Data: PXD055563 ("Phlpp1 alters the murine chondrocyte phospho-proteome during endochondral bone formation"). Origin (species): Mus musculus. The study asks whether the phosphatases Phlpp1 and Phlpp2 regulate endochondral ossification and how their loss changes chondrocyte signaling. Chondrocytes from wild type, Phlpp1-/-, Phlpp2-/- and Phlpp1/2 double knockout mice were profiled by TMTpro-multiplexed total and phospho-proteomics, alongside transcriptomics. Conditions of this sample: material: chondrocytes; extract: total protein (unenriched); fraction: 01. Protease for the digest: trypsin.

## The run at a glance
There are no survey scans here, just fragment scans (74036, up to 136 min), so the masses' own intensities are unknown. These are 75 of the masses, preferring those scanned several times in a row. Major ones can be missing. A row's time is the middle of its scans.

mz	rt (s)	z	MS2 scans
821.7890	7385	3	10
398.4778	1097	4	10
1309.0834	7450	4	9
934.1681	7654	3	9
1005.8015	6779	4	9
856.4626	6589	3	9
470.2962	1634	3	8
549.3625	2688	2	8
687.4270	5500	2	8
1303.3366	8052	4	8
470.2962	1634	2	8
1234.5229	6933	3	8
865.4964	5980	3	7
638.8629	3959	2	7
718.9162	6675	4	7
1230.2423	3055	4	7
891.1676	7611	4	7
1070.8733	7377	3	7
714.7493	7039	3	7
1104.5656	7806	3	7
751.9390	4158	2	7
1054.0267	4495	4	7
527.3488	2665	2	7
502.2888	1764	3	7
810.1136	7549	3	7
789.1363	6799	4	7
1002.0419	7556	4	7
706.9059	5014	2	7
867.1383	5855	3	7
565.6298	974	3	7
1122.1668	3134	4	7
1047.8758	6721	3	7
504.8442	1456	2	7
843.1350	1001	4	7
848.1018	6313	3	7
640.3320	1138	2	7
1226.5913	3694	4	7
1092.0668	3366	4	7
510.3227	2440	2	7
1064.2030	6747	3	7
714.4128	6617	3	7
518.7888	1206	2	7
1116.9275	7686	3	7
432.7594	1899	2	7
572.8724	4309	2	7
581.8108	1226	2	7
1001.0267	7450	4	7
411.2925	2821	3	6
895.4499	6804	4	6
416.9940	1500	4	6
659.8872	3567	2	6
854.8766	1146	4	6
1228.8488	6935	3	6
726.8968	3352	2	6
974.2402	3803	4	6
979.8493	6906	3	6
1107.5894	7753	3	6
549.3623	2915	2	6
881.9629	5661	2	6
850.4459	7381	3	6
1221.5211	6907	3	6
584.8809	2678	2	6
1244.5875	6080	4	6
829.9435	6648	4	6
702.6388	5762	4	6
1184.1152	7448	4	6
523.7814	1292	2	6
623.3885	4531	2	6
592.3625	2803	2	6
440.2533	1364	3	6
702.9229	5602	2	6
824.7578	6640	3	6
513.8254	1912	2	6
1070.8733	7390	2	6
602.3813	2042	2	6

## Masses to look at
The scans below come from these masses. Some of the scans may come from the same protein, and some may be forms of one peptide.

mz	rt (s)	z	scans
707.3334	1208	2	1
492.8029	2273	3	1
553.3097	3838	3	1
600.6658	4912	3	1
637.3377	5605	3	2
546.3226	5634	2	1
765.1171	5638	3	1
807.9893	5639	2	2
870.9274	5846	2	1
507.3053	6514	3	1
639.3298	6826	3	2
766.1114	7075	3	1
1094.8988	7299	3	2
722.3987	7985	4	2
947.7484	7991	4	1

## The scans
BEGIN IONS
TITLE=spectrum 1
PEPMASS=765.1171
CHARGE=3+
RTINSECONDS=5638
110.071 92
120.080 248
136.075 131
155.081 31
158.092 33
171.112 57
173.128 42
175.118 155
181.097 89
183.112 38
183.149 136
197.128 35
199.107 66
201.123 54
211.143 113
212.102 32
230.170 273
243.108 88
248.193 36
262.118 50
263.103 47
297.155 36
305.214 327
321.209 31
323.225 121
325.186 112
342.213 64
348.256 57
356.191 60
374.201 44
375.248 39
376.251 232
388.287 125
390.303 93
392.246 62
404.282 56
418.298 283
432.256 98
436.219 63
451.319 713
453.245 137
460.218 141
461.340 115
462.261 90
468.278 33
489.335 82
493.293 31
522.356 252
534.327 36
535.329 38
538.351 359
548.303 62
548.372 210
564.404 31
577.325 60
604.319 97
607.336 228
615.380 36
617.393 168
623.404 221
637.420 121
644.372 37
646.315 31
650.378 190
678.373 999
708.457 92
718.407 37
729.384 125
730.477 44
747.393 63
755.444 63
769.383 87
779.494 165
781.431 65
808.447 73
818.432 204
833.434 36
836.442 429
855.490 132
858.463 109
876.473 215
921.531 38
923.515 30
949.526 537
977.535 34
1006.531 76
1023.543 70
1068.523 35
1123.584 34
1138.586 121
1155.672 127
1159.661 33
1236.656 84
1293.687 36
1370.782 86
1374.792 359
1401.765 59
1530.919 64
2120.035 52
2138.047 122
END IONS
Leading candidate: (+304.21)-ASNTSALPINQIAAVSK(+304.21) (99%)
Fragment ions:
mz,ion
305.214,whole tag
325.186,int(PIN)
348.256,a1
356.191,int(INQ)
376.251,b1
451.319,y1
453.245,int(PINQ)
538.351,y2
577.325,b3
615.380,y9-H2O²⁺
637.420,y3
650.378,a4
678.373,b4
708.457,y4
747.393,b5-H2O
779.494,y5
808.447,a6
818.432,b6-H2O
836.442,b6
921.531,a7
949.526,b7
1159.661,b9
1401.765,b11

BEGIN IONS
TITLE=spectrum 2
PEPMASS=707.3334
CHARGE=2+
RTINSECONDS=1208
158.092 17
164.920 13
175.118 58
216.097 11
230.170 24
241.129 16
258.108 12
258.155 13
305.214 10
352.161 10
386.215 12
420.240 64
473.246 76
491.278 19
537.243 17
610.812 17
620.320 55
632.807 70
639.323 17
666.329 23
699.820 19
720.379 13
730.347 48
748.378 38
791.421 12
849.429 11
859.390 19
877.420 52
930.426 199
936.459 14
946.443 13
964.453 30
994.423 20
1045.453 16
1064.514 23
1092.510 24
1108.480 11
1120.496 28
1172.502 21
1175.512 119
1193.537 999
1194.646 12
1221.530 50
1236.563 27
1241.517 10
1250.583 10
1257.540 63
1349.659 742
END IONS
Leading candidate: (+304.21)-DAEQESQM(+15.99)R (90%)
Fragment ions:
mz,ion
158.092,y1-NH3
175.118,y1
258.155,y2-CH4SO
305.214,whole tag
386.215,y3-CH4SO
420.240,b1
473.246,y4-CH4SO
491.278,b2
537.243,y4
620.320,b3
720.379,a4
730.347,y6-CH4SO
748.378,b4
849.429,a5
859.390,y7-CH4SO
877.420,b5
930.426,y8-CH4SO
936.459,a6
946.443,b6-H2O
964.453,b6
994.423,y8
1064.514,a7
1092.510,b7
1221.530,b8-H2O

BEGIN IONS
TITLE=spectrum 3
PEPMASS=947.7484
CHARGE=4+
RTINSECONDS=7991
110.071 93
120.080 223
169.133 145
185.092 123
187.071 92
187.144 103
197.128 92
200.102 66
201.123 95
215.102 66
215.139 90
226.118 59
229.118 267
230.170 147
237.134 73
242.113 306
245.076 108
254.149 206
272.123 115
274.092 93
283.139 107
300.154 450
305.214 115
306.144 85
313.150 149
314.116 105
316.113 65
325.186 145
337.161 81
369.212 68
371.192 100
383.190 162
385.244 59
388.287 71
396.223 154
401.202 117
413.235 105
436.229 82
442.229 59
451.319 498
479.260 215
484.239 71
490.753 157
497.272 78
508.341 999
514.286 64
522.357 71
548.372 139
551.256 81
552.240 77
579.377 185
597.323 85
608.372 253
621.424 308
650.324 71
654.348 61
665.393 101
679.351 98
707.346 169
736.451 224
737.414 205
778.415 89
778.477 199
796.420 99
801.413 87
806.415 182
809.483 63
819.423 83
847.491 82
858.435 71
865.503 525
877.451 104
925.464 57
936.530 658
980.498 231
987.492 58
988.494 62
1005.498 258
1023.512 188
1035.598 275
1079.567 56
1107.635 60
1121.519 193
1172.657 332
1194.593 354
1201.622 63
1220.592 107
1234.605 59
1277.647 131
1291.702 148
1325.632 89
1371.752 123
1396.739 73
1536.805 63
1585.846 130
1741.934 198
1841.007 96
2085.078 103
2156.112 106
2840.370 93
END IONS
Leading candidate: LDALTTGFGFPVGAATLADEVGVDVAQHVAEDLGK(+304.21) (99%)
Fragment ions:
mz,ion
110.071,imm. H
120.080,imm. F
169.133,int(PV-CO)
187.071,int(DA)
187.144,int(LT-CO)
197.128,int(PV)
200.102,int(AQ)
201.123,a2
215.102,int(VD)
215.139,int(LT)
229.118,b2
237.134,int(HV)
245.076,int(DE)
254.149,int(PVG)
272.123,int(GVD)
300.154,b3
305.214,whole tag
306.144,int(TGF)
316.113,int(ADE)
325.186,int(PVGA)
337.161,int(AQH)
371.192,int(VGVD)
385.244,a4
396.223,int(PVGAA)
401.202,int(DALT)
413.235,b4
436.229,int(VAQH)
451.319,y1
497.272,int(PVGAAT)
508.341,y2
514.286,b5
597.323,b6-H2O
621.424,y3
654.348,b7-H2O
736.451,y4
801.413,b8-H2O
819.423,b8
858.435,b9-H2O
936.530,y6
1005.498,b10-H2O
1023.512,b10
1035.598,y7
1172.657,y8
1201.622,b12-H2O
1371.752,y10
1585.846,y12
1741.934,y14
1841.007,y15
2085.078,y17
2156.112,y18

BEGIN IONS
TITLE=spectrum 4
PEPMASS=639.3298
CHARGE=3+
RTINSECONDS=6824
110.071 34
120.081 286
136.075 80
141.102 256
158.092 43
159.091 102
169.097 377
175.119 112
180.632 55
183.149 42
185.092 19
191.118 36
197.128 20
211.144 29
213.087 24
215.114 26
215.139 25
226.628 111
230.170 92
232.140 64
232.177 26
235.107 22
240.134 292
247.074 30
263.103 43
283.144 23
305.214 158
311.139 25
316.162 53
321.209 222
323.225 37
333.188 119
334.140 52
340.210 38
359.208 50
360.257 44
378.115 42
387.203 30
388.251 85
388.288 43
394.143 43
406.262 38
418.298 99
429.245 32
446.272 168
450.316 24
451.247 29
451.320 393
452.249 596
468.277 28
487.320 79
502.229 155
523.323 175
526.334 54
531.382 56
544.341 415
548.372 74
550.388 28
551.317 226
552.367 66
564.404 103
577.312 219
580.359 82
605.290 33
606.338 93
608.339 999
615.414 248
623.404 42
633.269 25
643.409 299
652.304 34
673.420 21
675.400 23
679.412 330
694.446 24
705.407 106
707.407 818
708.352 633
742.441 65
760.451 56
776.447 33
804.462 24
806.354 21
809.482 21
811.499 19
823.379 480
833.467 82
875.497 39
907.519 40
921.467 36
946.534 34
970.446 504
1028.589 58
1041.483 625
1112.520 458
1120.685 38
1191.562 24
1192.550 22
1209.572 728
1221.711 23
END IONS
Leading candidate: (+304.21)-M(+15.99)VGVPAAFDMMLTGR (99%)
Fragment ions:
mz,ion
120.081,imm. F
141.102,int(PA-CO)
158.092,y1-NH3
169.097,int(PA)
175.119,y1
197.128,int(VP)
215.114,y2-NH3
215.139,int(LT)
232.140,y2
235.107,int(FD-CO)
240.134,int(PAA)
247.074,int(DM)
263.103,int(FD)
305.214,whole tag
316.162,y3-NH3
333.188,y3
334.140,int(AFD)
378.115,int(DMM)
387.203,int(PAAF)
394.143,int(FDM)
429.245,y4-NH3
446.272,y4
452.249,b1
487.320,b2-CH4SO
502.229,int(PAAFD)
523.323,a2
544.341,b3-CH4SO
551.317,b2
577.312,y5
605.290,y11²⁺
608.339,b3
633.269,int(PAAFDM)
643.409,b4-CH4SO
679.412,a4
707.407,b4
708.352,y6
804.462,b5
806.354,y7-NH3
811.499,b6-CH4SO
823.379,y7
875.497,b6
946.534,b7
970.446,y8
1041.483,y9
1112.520,y10
1191.562,y11-H2O
1192.550,y11-NH3
1209.572,y11

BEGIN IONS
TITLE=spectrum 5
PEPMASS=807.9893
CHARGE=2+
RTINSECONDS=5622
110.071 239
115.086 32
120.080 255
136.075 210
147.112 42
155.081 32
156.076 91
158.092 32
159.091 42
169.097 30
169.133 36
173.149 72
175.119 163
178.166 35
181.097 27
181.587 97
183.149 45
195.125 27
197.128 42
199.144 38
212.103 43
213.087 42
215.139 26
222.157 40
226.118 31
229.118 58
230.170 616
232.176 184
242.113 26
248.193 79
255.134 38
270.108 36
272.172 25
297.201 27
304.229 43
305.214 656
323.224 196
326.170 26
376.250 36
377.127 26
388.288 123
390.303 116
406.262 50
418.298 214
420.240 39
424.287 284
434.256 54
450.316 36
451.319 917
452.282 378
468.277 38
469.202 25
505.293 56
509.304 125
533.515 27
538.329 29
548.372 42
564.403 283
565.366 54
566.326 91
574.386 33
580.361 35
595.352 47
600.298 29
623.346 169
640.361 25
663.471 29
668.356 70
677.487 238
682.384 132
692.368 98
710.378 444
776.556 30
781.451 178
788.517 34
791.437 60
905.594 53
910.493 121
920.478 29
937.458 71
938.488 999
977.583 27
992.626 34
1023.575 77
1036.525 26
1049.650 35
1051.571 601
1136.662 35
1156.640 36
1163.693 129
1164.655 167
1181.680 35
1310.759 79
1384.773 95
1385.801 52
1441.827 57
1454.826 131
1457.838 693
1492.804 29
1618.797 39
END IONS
Leading candidate: (+304.21)-FGGGSVELLK(+304.21) (99%)
Fragment ions:
mz,ion
120.080,imm. F
229.118,int(VE)
305.214,whole tag
424.287,a1
451.319,y1
452.282,b1
509.304,b2
538.329,a3
564.403,y2
566.326,b3
595.352,a4
623.346,b4
677.487,y3
682.384,a5
692.368,b5-H2O
710.378,b5
788.517,y4-H2O
791.437,b6-H2O
905.594,y5
910.493,a7
920.478,b7-H2O
938.488,b7
992.626,y6
1023.575,a8
1049.650,y7
1051.571,b8
1136.662,a9
1163.693,y9
1164.655,b9

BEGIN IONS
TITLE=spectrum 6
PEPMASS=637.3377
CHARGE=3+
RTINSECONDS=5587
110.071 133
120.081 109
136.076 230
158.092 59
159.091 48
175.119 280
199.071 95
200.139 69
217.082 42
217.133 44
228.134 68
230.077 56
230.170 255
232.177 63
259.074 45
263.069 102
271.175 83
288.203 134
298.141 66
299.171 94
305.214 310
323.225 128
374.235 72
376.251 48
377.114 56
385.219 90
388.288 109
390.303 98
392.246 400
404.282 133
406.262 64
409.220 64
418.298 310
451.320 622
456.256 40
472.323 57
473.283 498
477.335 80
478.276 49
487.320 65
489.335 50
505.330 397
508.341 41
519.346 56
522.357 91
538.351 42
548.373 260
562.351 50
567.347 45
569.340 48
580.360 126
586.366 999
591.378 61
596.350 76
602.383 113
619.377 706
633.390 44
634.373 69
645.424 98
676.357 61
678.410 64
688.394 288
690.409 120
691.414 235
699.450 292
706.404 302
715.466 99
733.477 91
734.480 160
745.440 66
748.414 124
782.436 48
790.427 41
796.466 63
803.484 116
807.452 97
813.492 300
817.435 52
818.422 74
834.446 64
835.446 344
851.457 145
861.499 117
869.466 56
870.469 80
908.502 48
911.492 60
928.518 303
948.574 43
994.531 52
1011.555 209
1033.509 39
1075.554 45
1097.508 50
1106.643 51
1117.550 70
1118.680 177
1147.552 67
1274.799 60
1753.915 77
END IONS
Leading candidate: (+304.21)-SLNSEM(+15.99)DNILANLR (99%)
Fragment ions:
mz,ion
158.092,y1-NH3
175.119,y1
199.071,int(SE-H2O)
200.139,int(LN-CO)
217.082,int(SE)
228.134,int(LN)
230.077,int(DN)
263.069,int(M(+15.99)D)
271.175,y2-NH3
288.203,y2
299.171,int(LAN)
305.214,whole tag
377.114,int(M(+15.99)DN)
385.219,y3-NH3
392.246,b1
456.256,y4-NH3
473.283,y4
477.335,a2
487.320,b2-H2O
505.330,b2
569.340,y5-NH3
586.366,y5
591.378,a3
619.377,b3
678.410,a4
688.394,b4-H2O
699.450,y6
706.404,b4
796.466,y7-NH3
807.452,a5
813.492,y7
817.435,b5-H2O
818.422,b5-NH3
835.446,b5
911.492,y8-NH3
928.518,y8
1011.555,y9-CH4SO
1033.509,b7-CH4SO
1075.554,y9
1097.508,b7
1147.552,b8-CH4SO

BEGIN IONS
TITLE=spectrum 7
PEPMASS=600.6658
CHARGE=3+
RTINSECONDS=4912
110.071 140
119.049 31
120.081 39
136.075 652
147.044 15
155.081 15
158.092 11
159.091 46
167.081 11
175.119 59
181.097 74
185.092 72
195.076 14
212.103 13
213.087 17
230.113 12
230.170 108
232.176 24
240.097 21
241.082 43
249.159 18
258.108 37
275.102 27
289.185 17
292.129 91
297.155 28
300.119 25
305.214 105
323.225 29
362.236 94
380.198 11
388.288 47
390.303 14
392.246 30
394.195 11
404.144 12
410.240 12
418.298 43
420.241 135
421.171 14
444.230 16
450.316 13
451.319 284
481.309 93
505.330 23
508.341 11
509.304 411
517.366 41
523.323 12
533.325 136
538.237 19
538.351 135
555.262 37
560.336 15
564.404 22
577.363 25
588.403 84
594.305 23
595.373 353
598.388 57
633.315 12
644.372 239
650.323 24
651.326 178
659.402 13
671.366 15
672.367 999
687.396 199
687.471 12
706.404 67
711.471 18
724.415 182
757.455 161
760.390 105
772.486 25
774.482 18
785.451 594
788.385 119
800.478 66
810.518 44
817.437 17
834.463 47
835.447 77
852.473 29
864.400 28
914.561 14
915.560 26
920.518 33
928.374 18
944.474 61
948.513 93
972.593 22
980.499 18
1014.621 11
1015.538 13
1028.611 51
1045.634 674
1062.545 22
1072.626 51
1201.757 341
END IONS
Leading candidate: (+304.21)-GFYIYQEGSK(+304.21) (99%)
Fragment ions:
mz,ion
120.081,imm. F
136.075,imm. Y
230.113,int(QE-CO)
240.097,int(QE-H2O)
258.108,int(QE)
289.185,y3-H2O²⁺
292.129,int(YQ)
305.214,whole tag
362.236,b1
421.171,int(YQE)
451.319,y1
481.309,a2
509.304,b2
538.351,y2
577.363,y3-H2O
595.373,y3
644.372,a3
672.367,b3
706.404,y4-H2O
724.415,y4
757.455,a4
785.451,b4
834.463,y5-H2O
835.447,y5-NH3
852.473,y5
920.518,a5
948.513,b5
1015.538,y6

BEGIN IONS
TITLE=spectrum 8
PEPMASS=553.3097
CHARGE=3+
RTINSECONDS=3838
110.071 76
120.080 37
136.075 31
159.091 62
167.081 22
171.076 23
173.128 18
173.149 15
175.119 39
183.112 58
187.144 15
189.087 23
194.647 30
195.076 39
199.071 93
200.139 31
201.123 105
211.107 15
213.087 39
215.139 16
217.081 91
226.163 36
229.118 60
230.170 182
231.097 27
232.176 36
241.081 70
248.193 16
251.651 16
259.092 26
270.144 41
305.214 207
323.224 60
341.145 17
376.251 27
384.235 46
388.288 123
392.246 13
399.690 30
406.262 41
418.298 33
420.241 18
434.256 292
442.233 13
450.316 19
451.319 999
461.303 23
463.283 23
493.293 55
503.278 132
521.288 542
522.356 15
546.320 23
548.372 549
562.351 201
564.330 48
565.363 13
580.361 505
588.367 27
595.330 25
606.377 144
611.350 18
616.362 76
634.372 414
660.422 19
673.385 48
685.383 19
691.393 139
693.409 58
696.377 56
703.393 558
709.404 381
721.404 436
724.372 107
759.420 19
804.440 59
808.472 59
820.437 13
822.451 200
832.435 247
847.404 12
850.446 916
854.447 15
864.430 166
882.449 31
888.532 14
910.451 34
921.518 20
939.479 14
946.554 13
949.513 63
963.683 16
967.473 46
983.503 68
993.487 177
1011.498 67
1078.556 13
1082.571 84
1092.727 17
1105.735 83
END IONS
Leading candidate: (+304.21)-ESLSEVEEK(+304.21) (99%)
Fragment ions:
mz,ion
173.128,int(SL-CO)
183.112,int(SL-H2O)
189.087,int(SE-CO)
199.071,int(SE-H2O)
201.123,int(SL)
211.107,int(EV-H2O)
217.081,int(SE)
226.163,y1²⁺
229.118,int(EV)
231.097,int(EE-CO)
241.081,int(EE-H2O)
259.092,int(EE)
305.214,whole tag
406.262,a1
434.256,b1
451.319,y1
493.293,a2
503.278,b2-H2O
521.288,b2
562.351,y2-H2O
580.361,y2
606.377,a3
616.362,b3-H2O
634.372,b3
691.393,y3-H2O
693.409,a4
703.393,b4-H2O
709.404,y3
721.404,b4
808.472,y4
822.451,a5
832.435,b5-H2O
850.446,b5
921.518,a6
949.513,b6
1078.556,b7

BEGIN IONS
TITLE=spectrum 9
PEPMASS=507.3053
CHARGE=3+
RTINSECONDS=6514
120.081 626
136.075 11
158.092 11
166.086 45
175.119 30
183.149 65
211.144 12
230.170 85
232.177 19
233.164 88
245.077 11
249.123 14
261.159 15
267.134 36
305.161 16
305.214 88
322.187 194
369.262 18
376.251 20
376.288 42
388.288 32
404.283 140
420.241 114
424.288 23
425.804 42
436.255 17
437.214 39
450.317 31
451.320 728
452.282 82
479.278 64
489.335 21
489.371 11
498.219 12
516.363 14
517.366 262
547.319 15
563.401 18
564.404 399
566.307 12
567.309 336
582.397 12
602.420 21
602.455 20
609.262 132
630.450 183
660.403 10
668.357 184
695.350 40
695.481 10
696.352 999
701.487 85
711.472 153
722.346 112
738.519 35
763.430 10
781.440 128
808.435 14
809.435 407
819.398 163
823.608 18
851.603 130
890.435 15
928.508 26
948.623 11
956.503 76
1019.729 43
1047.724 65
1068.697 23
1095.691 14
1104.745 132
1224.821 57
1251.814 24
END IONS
Leading candidate: (+304.21)-FDEIFLK(+304.21) (98%)
Fragment ions:
mz,ion
120.081,imm. F
233.164,int(IF-CO)
245.077,int(DE)
261.159,int(IF)
305.214,whole tag
424.288,a1
451.320,y1
452.282,b1
564.404,y2
567.309,b2
668.357,a3
696.352,b3
711.472,y3
781.440,a4
809.435,b4
928.508,a5
956.503,b5

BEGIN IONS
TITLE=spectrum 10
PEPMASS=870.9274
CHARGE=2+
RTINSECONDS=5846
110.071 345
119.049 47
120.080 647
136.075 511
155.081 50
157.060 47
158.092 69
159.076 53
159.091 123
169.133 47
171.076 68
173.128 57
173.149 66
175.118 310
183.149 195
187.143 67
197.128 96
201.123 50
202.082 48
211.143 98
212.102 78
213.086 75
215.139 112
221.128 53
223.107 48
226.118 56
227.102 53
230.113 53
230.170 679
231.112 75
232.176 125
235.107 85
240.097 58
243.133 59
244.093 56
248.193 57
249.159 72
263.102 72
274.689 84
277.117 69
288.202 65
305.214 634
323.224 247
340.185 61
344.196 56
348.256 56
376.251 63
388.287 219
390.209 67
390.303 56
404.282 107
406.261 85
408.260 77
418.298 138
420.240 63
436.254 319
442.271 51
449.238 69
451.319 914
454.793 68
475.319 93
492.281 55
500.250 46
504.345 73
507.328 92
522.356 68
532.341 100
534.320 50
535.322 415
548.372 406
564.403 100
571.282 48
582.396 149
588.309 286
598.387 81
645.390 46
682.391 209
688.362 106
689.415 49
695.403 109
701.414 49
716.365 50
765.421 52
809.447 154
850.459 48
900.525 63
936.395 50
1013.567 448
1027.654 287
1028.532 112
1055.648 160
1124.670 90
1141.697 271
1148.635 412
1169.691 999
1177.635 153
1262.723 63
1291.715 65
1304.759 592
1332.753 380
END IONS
Leading candidate: unidentified

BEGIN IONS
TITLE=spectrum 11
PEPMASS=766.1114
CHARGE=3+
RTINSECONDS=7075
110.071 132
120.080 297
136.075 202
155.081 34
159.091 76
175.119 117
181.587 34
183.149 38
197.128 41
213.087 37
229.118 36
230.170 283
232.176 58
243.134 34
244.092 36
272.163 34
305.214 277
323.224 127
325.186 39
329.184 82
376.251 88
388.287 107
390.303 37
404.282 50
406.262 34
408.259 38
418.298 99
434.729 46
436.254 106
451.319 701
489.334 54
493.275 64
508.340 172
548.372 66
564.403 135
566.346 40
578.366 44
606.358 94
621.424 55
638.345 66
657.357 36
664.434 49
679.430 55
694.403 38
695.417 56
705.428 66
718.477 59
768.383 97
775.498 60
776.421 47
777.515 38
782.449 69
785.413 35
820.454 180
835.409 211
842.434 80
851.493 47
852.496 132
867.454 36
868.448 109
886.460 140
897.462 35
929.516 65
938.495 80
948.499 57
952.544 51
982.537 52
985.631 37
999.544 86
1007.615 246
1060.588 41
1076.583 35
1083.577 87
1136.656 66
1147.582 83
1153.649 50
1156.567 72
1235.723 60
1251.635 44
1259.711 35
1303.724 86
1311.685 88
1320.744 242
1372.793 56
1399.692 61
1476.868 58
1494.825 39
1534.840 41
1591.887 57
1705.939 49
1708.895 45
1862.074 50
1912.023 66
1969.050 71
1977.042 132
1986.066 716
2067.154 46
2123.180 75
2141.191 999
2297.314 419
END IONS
Leading candidate: (+304.21)-MGLVDQLVEPLGPGIK(+304.21) with a sodium ion in place of a proton (+21.982 Da); the site is not settled (90%)
Fragment ions:
mz,ion
305.214,whole tag
408.259,a1
436.254,b1
451.319,y1
493.275,b2
564.403,y2
578.366,a3
606.358,b3
621.424,y3
705.428,b4
718.477,y4
775.498,y5
820.454,b5
985.631,y7
1136.656,y8
1235.723,y9
1311.685,b9
1476.868,y11
1591.887,y12

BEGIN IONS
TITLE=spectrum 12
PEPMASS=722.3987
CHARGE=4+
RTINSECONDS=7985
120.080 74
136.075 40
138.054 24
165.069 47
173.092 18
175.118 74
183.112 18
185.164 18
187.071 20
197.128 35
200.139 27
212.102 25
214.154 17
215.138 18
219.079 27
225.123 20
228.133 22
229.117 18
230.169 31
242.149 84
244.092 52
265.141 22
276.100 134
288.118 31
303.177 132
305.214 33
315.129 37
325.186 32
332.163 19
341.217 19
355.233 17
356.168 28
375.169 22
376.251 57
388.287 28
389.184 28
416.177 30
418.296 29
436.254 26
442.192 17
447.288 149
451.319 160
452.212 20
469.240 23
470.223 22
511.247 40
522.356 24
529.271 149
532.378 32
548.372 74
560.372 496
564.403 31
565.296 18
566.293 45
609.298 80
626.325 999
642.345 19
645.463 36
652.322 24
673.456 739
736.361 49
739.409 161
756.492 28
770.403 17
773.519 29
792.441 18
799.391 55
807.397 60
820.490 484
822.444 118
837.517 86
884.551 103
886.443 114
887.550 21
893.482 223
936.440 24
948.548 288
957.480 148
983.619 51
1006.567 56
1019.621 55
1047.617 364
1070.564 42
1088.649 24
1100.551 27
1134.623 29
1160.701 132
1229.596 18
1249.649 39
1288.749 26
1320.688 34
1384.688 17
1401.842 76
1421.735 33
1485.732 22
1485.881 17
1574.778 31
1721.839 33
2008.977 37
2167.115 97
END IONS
Leading candidate: (+304.21)-AALIM(+15.99)QVLQLTADQIAM(+15.99)LPPEQR (99%)
Fragment ions:
mz,ion
173.092,int(TA)
175.118,y1
187.071,int(AD)
197.128,int(LT-H2O)
200.139,int(QV-CO)
214.154,int(LQ-CO)
215.138,int(LT)
219.079,int(AM(+15.99))
228.133,int(QV)
242.149,int(LQ)
244.092,int(DQ)
265.141,y4²⁺
276.100,int(M(+15.99)Q)
288.118,int(TAD)
303.177,y2
305.214,whole tag
315.129,int(ADQ)
332.163,int(IAM(+15.99))
341.217,int(QVL)
355.233,int(LQL)
375.169,int(M(+15.99)QV)
376.251,b1
389.184,int(IM(+15.99)Q)
416.177,int(TADQ)
447.288,b2
452.212,int(PPEQ)
529.271,y4
532.378,a3
560.372,b3
609.298,y5-NH3
626.325,y5
645.463,a4
673.456,b4
739.409,y6
756.492,b5-CH4SO
820.490,b5
822.444,y7-CH4SO
884.551,b6-CH4SO
886.443,y7
893.482,y8-CH4SO
948.548,b6
957.480,y8
983.619,b7-CH4SO
1006.567,y9-CH4SO
1019.621,a7
1047.617,b7
1070.564,y9
1134.623,y10-CH4SO
1160.701,b8
1249.649,y11-CH4SO
1288.749,b9
1320.688,y12-CH4SO
1384.688,y12
1401.842,b10
1421.735,y13-CH4SO
1485.732,y13

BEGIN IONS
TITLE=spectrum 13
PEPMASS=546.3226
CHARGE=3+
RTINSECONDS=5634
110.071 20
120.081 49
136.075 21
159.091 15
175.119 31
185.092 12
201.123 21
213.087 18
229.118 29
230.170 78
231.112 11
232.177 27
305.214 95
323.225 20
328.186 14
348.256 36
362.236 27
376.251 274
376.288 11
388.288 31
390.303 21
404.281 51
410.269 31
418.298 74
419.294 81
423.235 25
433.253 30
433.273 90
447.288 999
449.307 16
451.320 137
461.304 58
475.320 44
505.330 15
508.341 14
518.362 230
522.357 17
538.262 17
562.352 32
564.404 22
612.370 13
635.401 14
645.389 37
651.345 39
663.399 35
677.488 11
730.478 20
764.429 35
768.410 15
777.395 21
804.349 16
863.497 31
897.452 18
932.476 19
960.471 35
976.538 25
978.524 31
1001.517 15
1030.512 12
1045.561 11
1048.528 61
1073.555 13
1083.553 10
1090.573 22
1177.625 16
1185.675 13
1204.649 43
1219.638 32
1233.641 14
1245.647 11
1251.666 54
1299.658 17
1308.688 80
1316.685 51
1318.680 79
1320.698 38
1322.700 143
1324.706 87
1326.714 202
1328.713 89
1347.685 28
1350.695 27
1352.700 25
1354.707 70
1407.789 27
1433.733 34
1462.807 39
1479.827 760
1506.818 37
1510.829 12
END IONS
Leading candidate: (+304.21)-FGGGSVELLK(+304.21) + a sodium ion in place of a proton (+21.982 Da) (site open) (30%)
Fragment ions:
mz,ion
120.081,imm. F
305.214,whole tag
451.320,y1
564.404,y2
677.488,y3
932.476,a7
960.471,b7
1045.561,a8
1073.555,b8
1185.675,y9

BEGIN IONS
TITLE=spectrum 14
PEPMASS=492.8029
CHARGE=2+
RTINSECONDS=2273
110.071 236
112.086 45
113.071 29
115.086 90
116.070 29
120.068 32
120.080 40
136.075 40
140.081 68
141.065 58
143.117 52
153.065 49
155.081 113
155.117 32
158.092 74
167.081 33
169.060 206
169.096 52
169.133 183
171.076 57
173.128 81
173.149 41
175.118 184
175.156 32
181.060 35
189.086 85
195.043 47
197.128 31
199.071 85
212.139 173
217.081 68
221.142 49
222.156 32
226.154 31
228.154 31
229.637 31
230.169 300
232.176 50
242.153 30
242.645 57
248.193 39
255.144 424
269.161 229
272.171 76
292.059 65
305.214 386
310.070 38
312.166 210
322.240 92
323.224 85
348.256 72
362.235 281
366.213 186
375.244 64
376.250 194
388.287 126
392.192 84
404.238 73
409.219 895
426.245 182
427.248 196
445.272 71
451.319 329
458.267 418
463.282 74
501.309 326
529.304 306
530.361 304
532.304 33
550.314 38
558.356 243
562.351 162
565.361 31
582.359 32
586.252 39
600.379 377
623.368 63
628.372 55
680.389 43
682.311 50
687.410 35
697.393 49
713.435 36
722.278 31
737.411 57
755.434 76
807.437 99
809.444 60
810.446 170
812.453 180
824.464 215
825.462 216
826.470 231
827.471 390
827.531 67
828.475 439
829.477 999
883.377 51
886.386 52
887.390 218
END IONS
Leading candidate: (+304.21)-GPVPGPR at M+1 (85%)
Fragment ions:
mz,ion
112.086,imm. R-NH3
158.092,y1-NH3
175.118,y1
255.144,y2-NH3
272.171,y2
305.214,whole tag
312.166,y3-NH3
362.235,b1
409.219,y4-NH3
426.245,y4
530.361,a3
558.356,b3

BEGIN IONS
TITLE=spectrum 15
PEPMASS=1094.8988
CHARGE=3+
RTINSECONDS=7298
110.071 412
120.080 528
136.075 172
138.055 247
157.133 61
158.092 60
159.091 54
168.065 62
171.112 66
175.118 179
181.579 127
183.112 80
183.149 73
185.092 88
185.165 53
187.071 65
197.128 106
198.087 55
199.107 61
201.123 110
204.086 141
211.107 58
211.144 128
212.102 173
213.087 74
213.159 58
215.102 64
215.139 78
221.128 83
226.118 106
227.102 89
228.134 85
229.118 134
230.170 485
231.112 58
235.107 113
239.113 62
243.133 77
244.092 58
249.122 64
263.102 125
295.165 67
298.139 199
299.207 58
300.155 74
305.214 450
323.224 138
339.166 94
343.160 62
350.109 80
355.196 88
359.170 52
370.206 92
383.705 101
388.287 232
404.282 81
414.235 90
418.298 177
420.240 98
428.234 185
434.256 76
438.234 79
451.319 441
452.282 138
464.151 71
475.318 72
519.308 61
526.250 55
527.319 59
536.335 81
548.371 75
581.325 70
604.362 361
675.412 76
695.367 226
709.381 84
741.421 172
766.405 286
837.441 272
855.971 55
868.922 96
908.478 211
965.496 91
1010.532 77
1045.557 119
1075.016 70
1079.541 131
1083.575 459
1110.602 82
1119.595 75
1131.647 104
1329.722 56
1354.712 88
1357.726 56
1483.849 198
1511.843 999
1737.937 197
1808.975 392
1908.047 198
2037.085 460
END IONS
Leading candidate: (+304.21)-FENAAAGNK(+304.21)PEAVEVTFADFDGVLY (99%)
Fragment ions:
mz,ion
120.080,imm. F
136.075,imm. Y
295.165,y2
298.139,int(PEA)
300.155,int(EAV)
305.214,whole tag
452.282,b1
526.250,int(PEAVE)
581.325,b2
675.412,int(AGNK(+304.21))
695.367,b3
766.405,b4
837.441,b5
908.478,b6
965.496,b7
1010.532,b14-NH3²⁺
1079.541,b8
1483.849,a9
1511.843,b9
1737.937,b11
1808.975,b12
1908.047,b13
2037.085,b14

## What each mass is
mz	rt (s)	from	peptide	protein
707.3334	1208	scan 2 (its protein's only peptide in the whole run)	(+304.21)-DAEQESQM(+15.99)R	Get1 (rests on one peptide)
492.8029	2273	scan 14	(+304.21)-GPVPGPR at M+1	Cstf2
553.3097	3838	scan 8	(+304.21)-ESLSEVEEK(+304.21)	Lrrfip2
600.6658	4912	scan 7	(+304.21)-GFYIYQEGSK(+304.21)	Hadha
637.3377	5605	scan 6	(+304.21)-SLNSEM(+15.99)DNILANLR	Hadha
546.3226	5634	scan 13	(+304.21)-FGGGSVELLK(+304.21) with a sodium ion in place of a proton (+21.982 Da); the site is not settled (only a guess)	Hadha, if the peptide is right
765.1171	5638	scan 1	(+304.21)-ASNTSALPINQIAAVSK(+304.21)	Hadha
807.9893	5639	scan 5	(+304.21)-FGGGSVELLK(+304.21)	Hadha
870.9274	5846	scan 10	unlabelled	-
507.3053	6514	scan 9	(+304.21)-FDEIFLK(+304.21)	Eps15l1
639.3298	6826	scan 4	(+304.21)-M(+15.99)VGVPAAFDMMLTGR	Hadha
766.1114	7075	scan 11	(+304.21)-MGLVDQLVEPLGPGIK(+304.21) with a sodium ion in place of a proton (+21.982 Da) (unlocalised)	Hadha
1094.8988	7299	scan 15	(+304.21)-FENAAAGNK(+304.21)PEAVEVTFADFDGVLY	Arpc2
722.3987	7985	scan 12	(+304.21)-AALIM(+15.99)QVLQLTADQIAM(+15.99)LPPEQR	Cstf2 (or a close relative)
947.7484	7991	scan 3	LDALTTGFGFPVGAATLADEVGVDVAQHVAEDLGK(+304.21)	Hadha

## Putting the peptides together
- Scans 1, 3, 4, 5, 6, 7 and 11: 7 peptides of Trifunctional enzyme subunit alpha, mitochondrial (Hadha, Q8BMS1). These scans cover residues 191-205, 215-230, 473-489, 571-605, 611-620, 635-644 and 647-660 of its 763 residues. Scan 13 may belong here too.
- Scans 12 and 14: 2 peptides of Cleavage stimulation factor subunit 2 (Cstf2, Q8BIQ5). These scans cover residues 472-478 and 541-563 of its 580 residues. 1 of the peptides could also come from a close relative.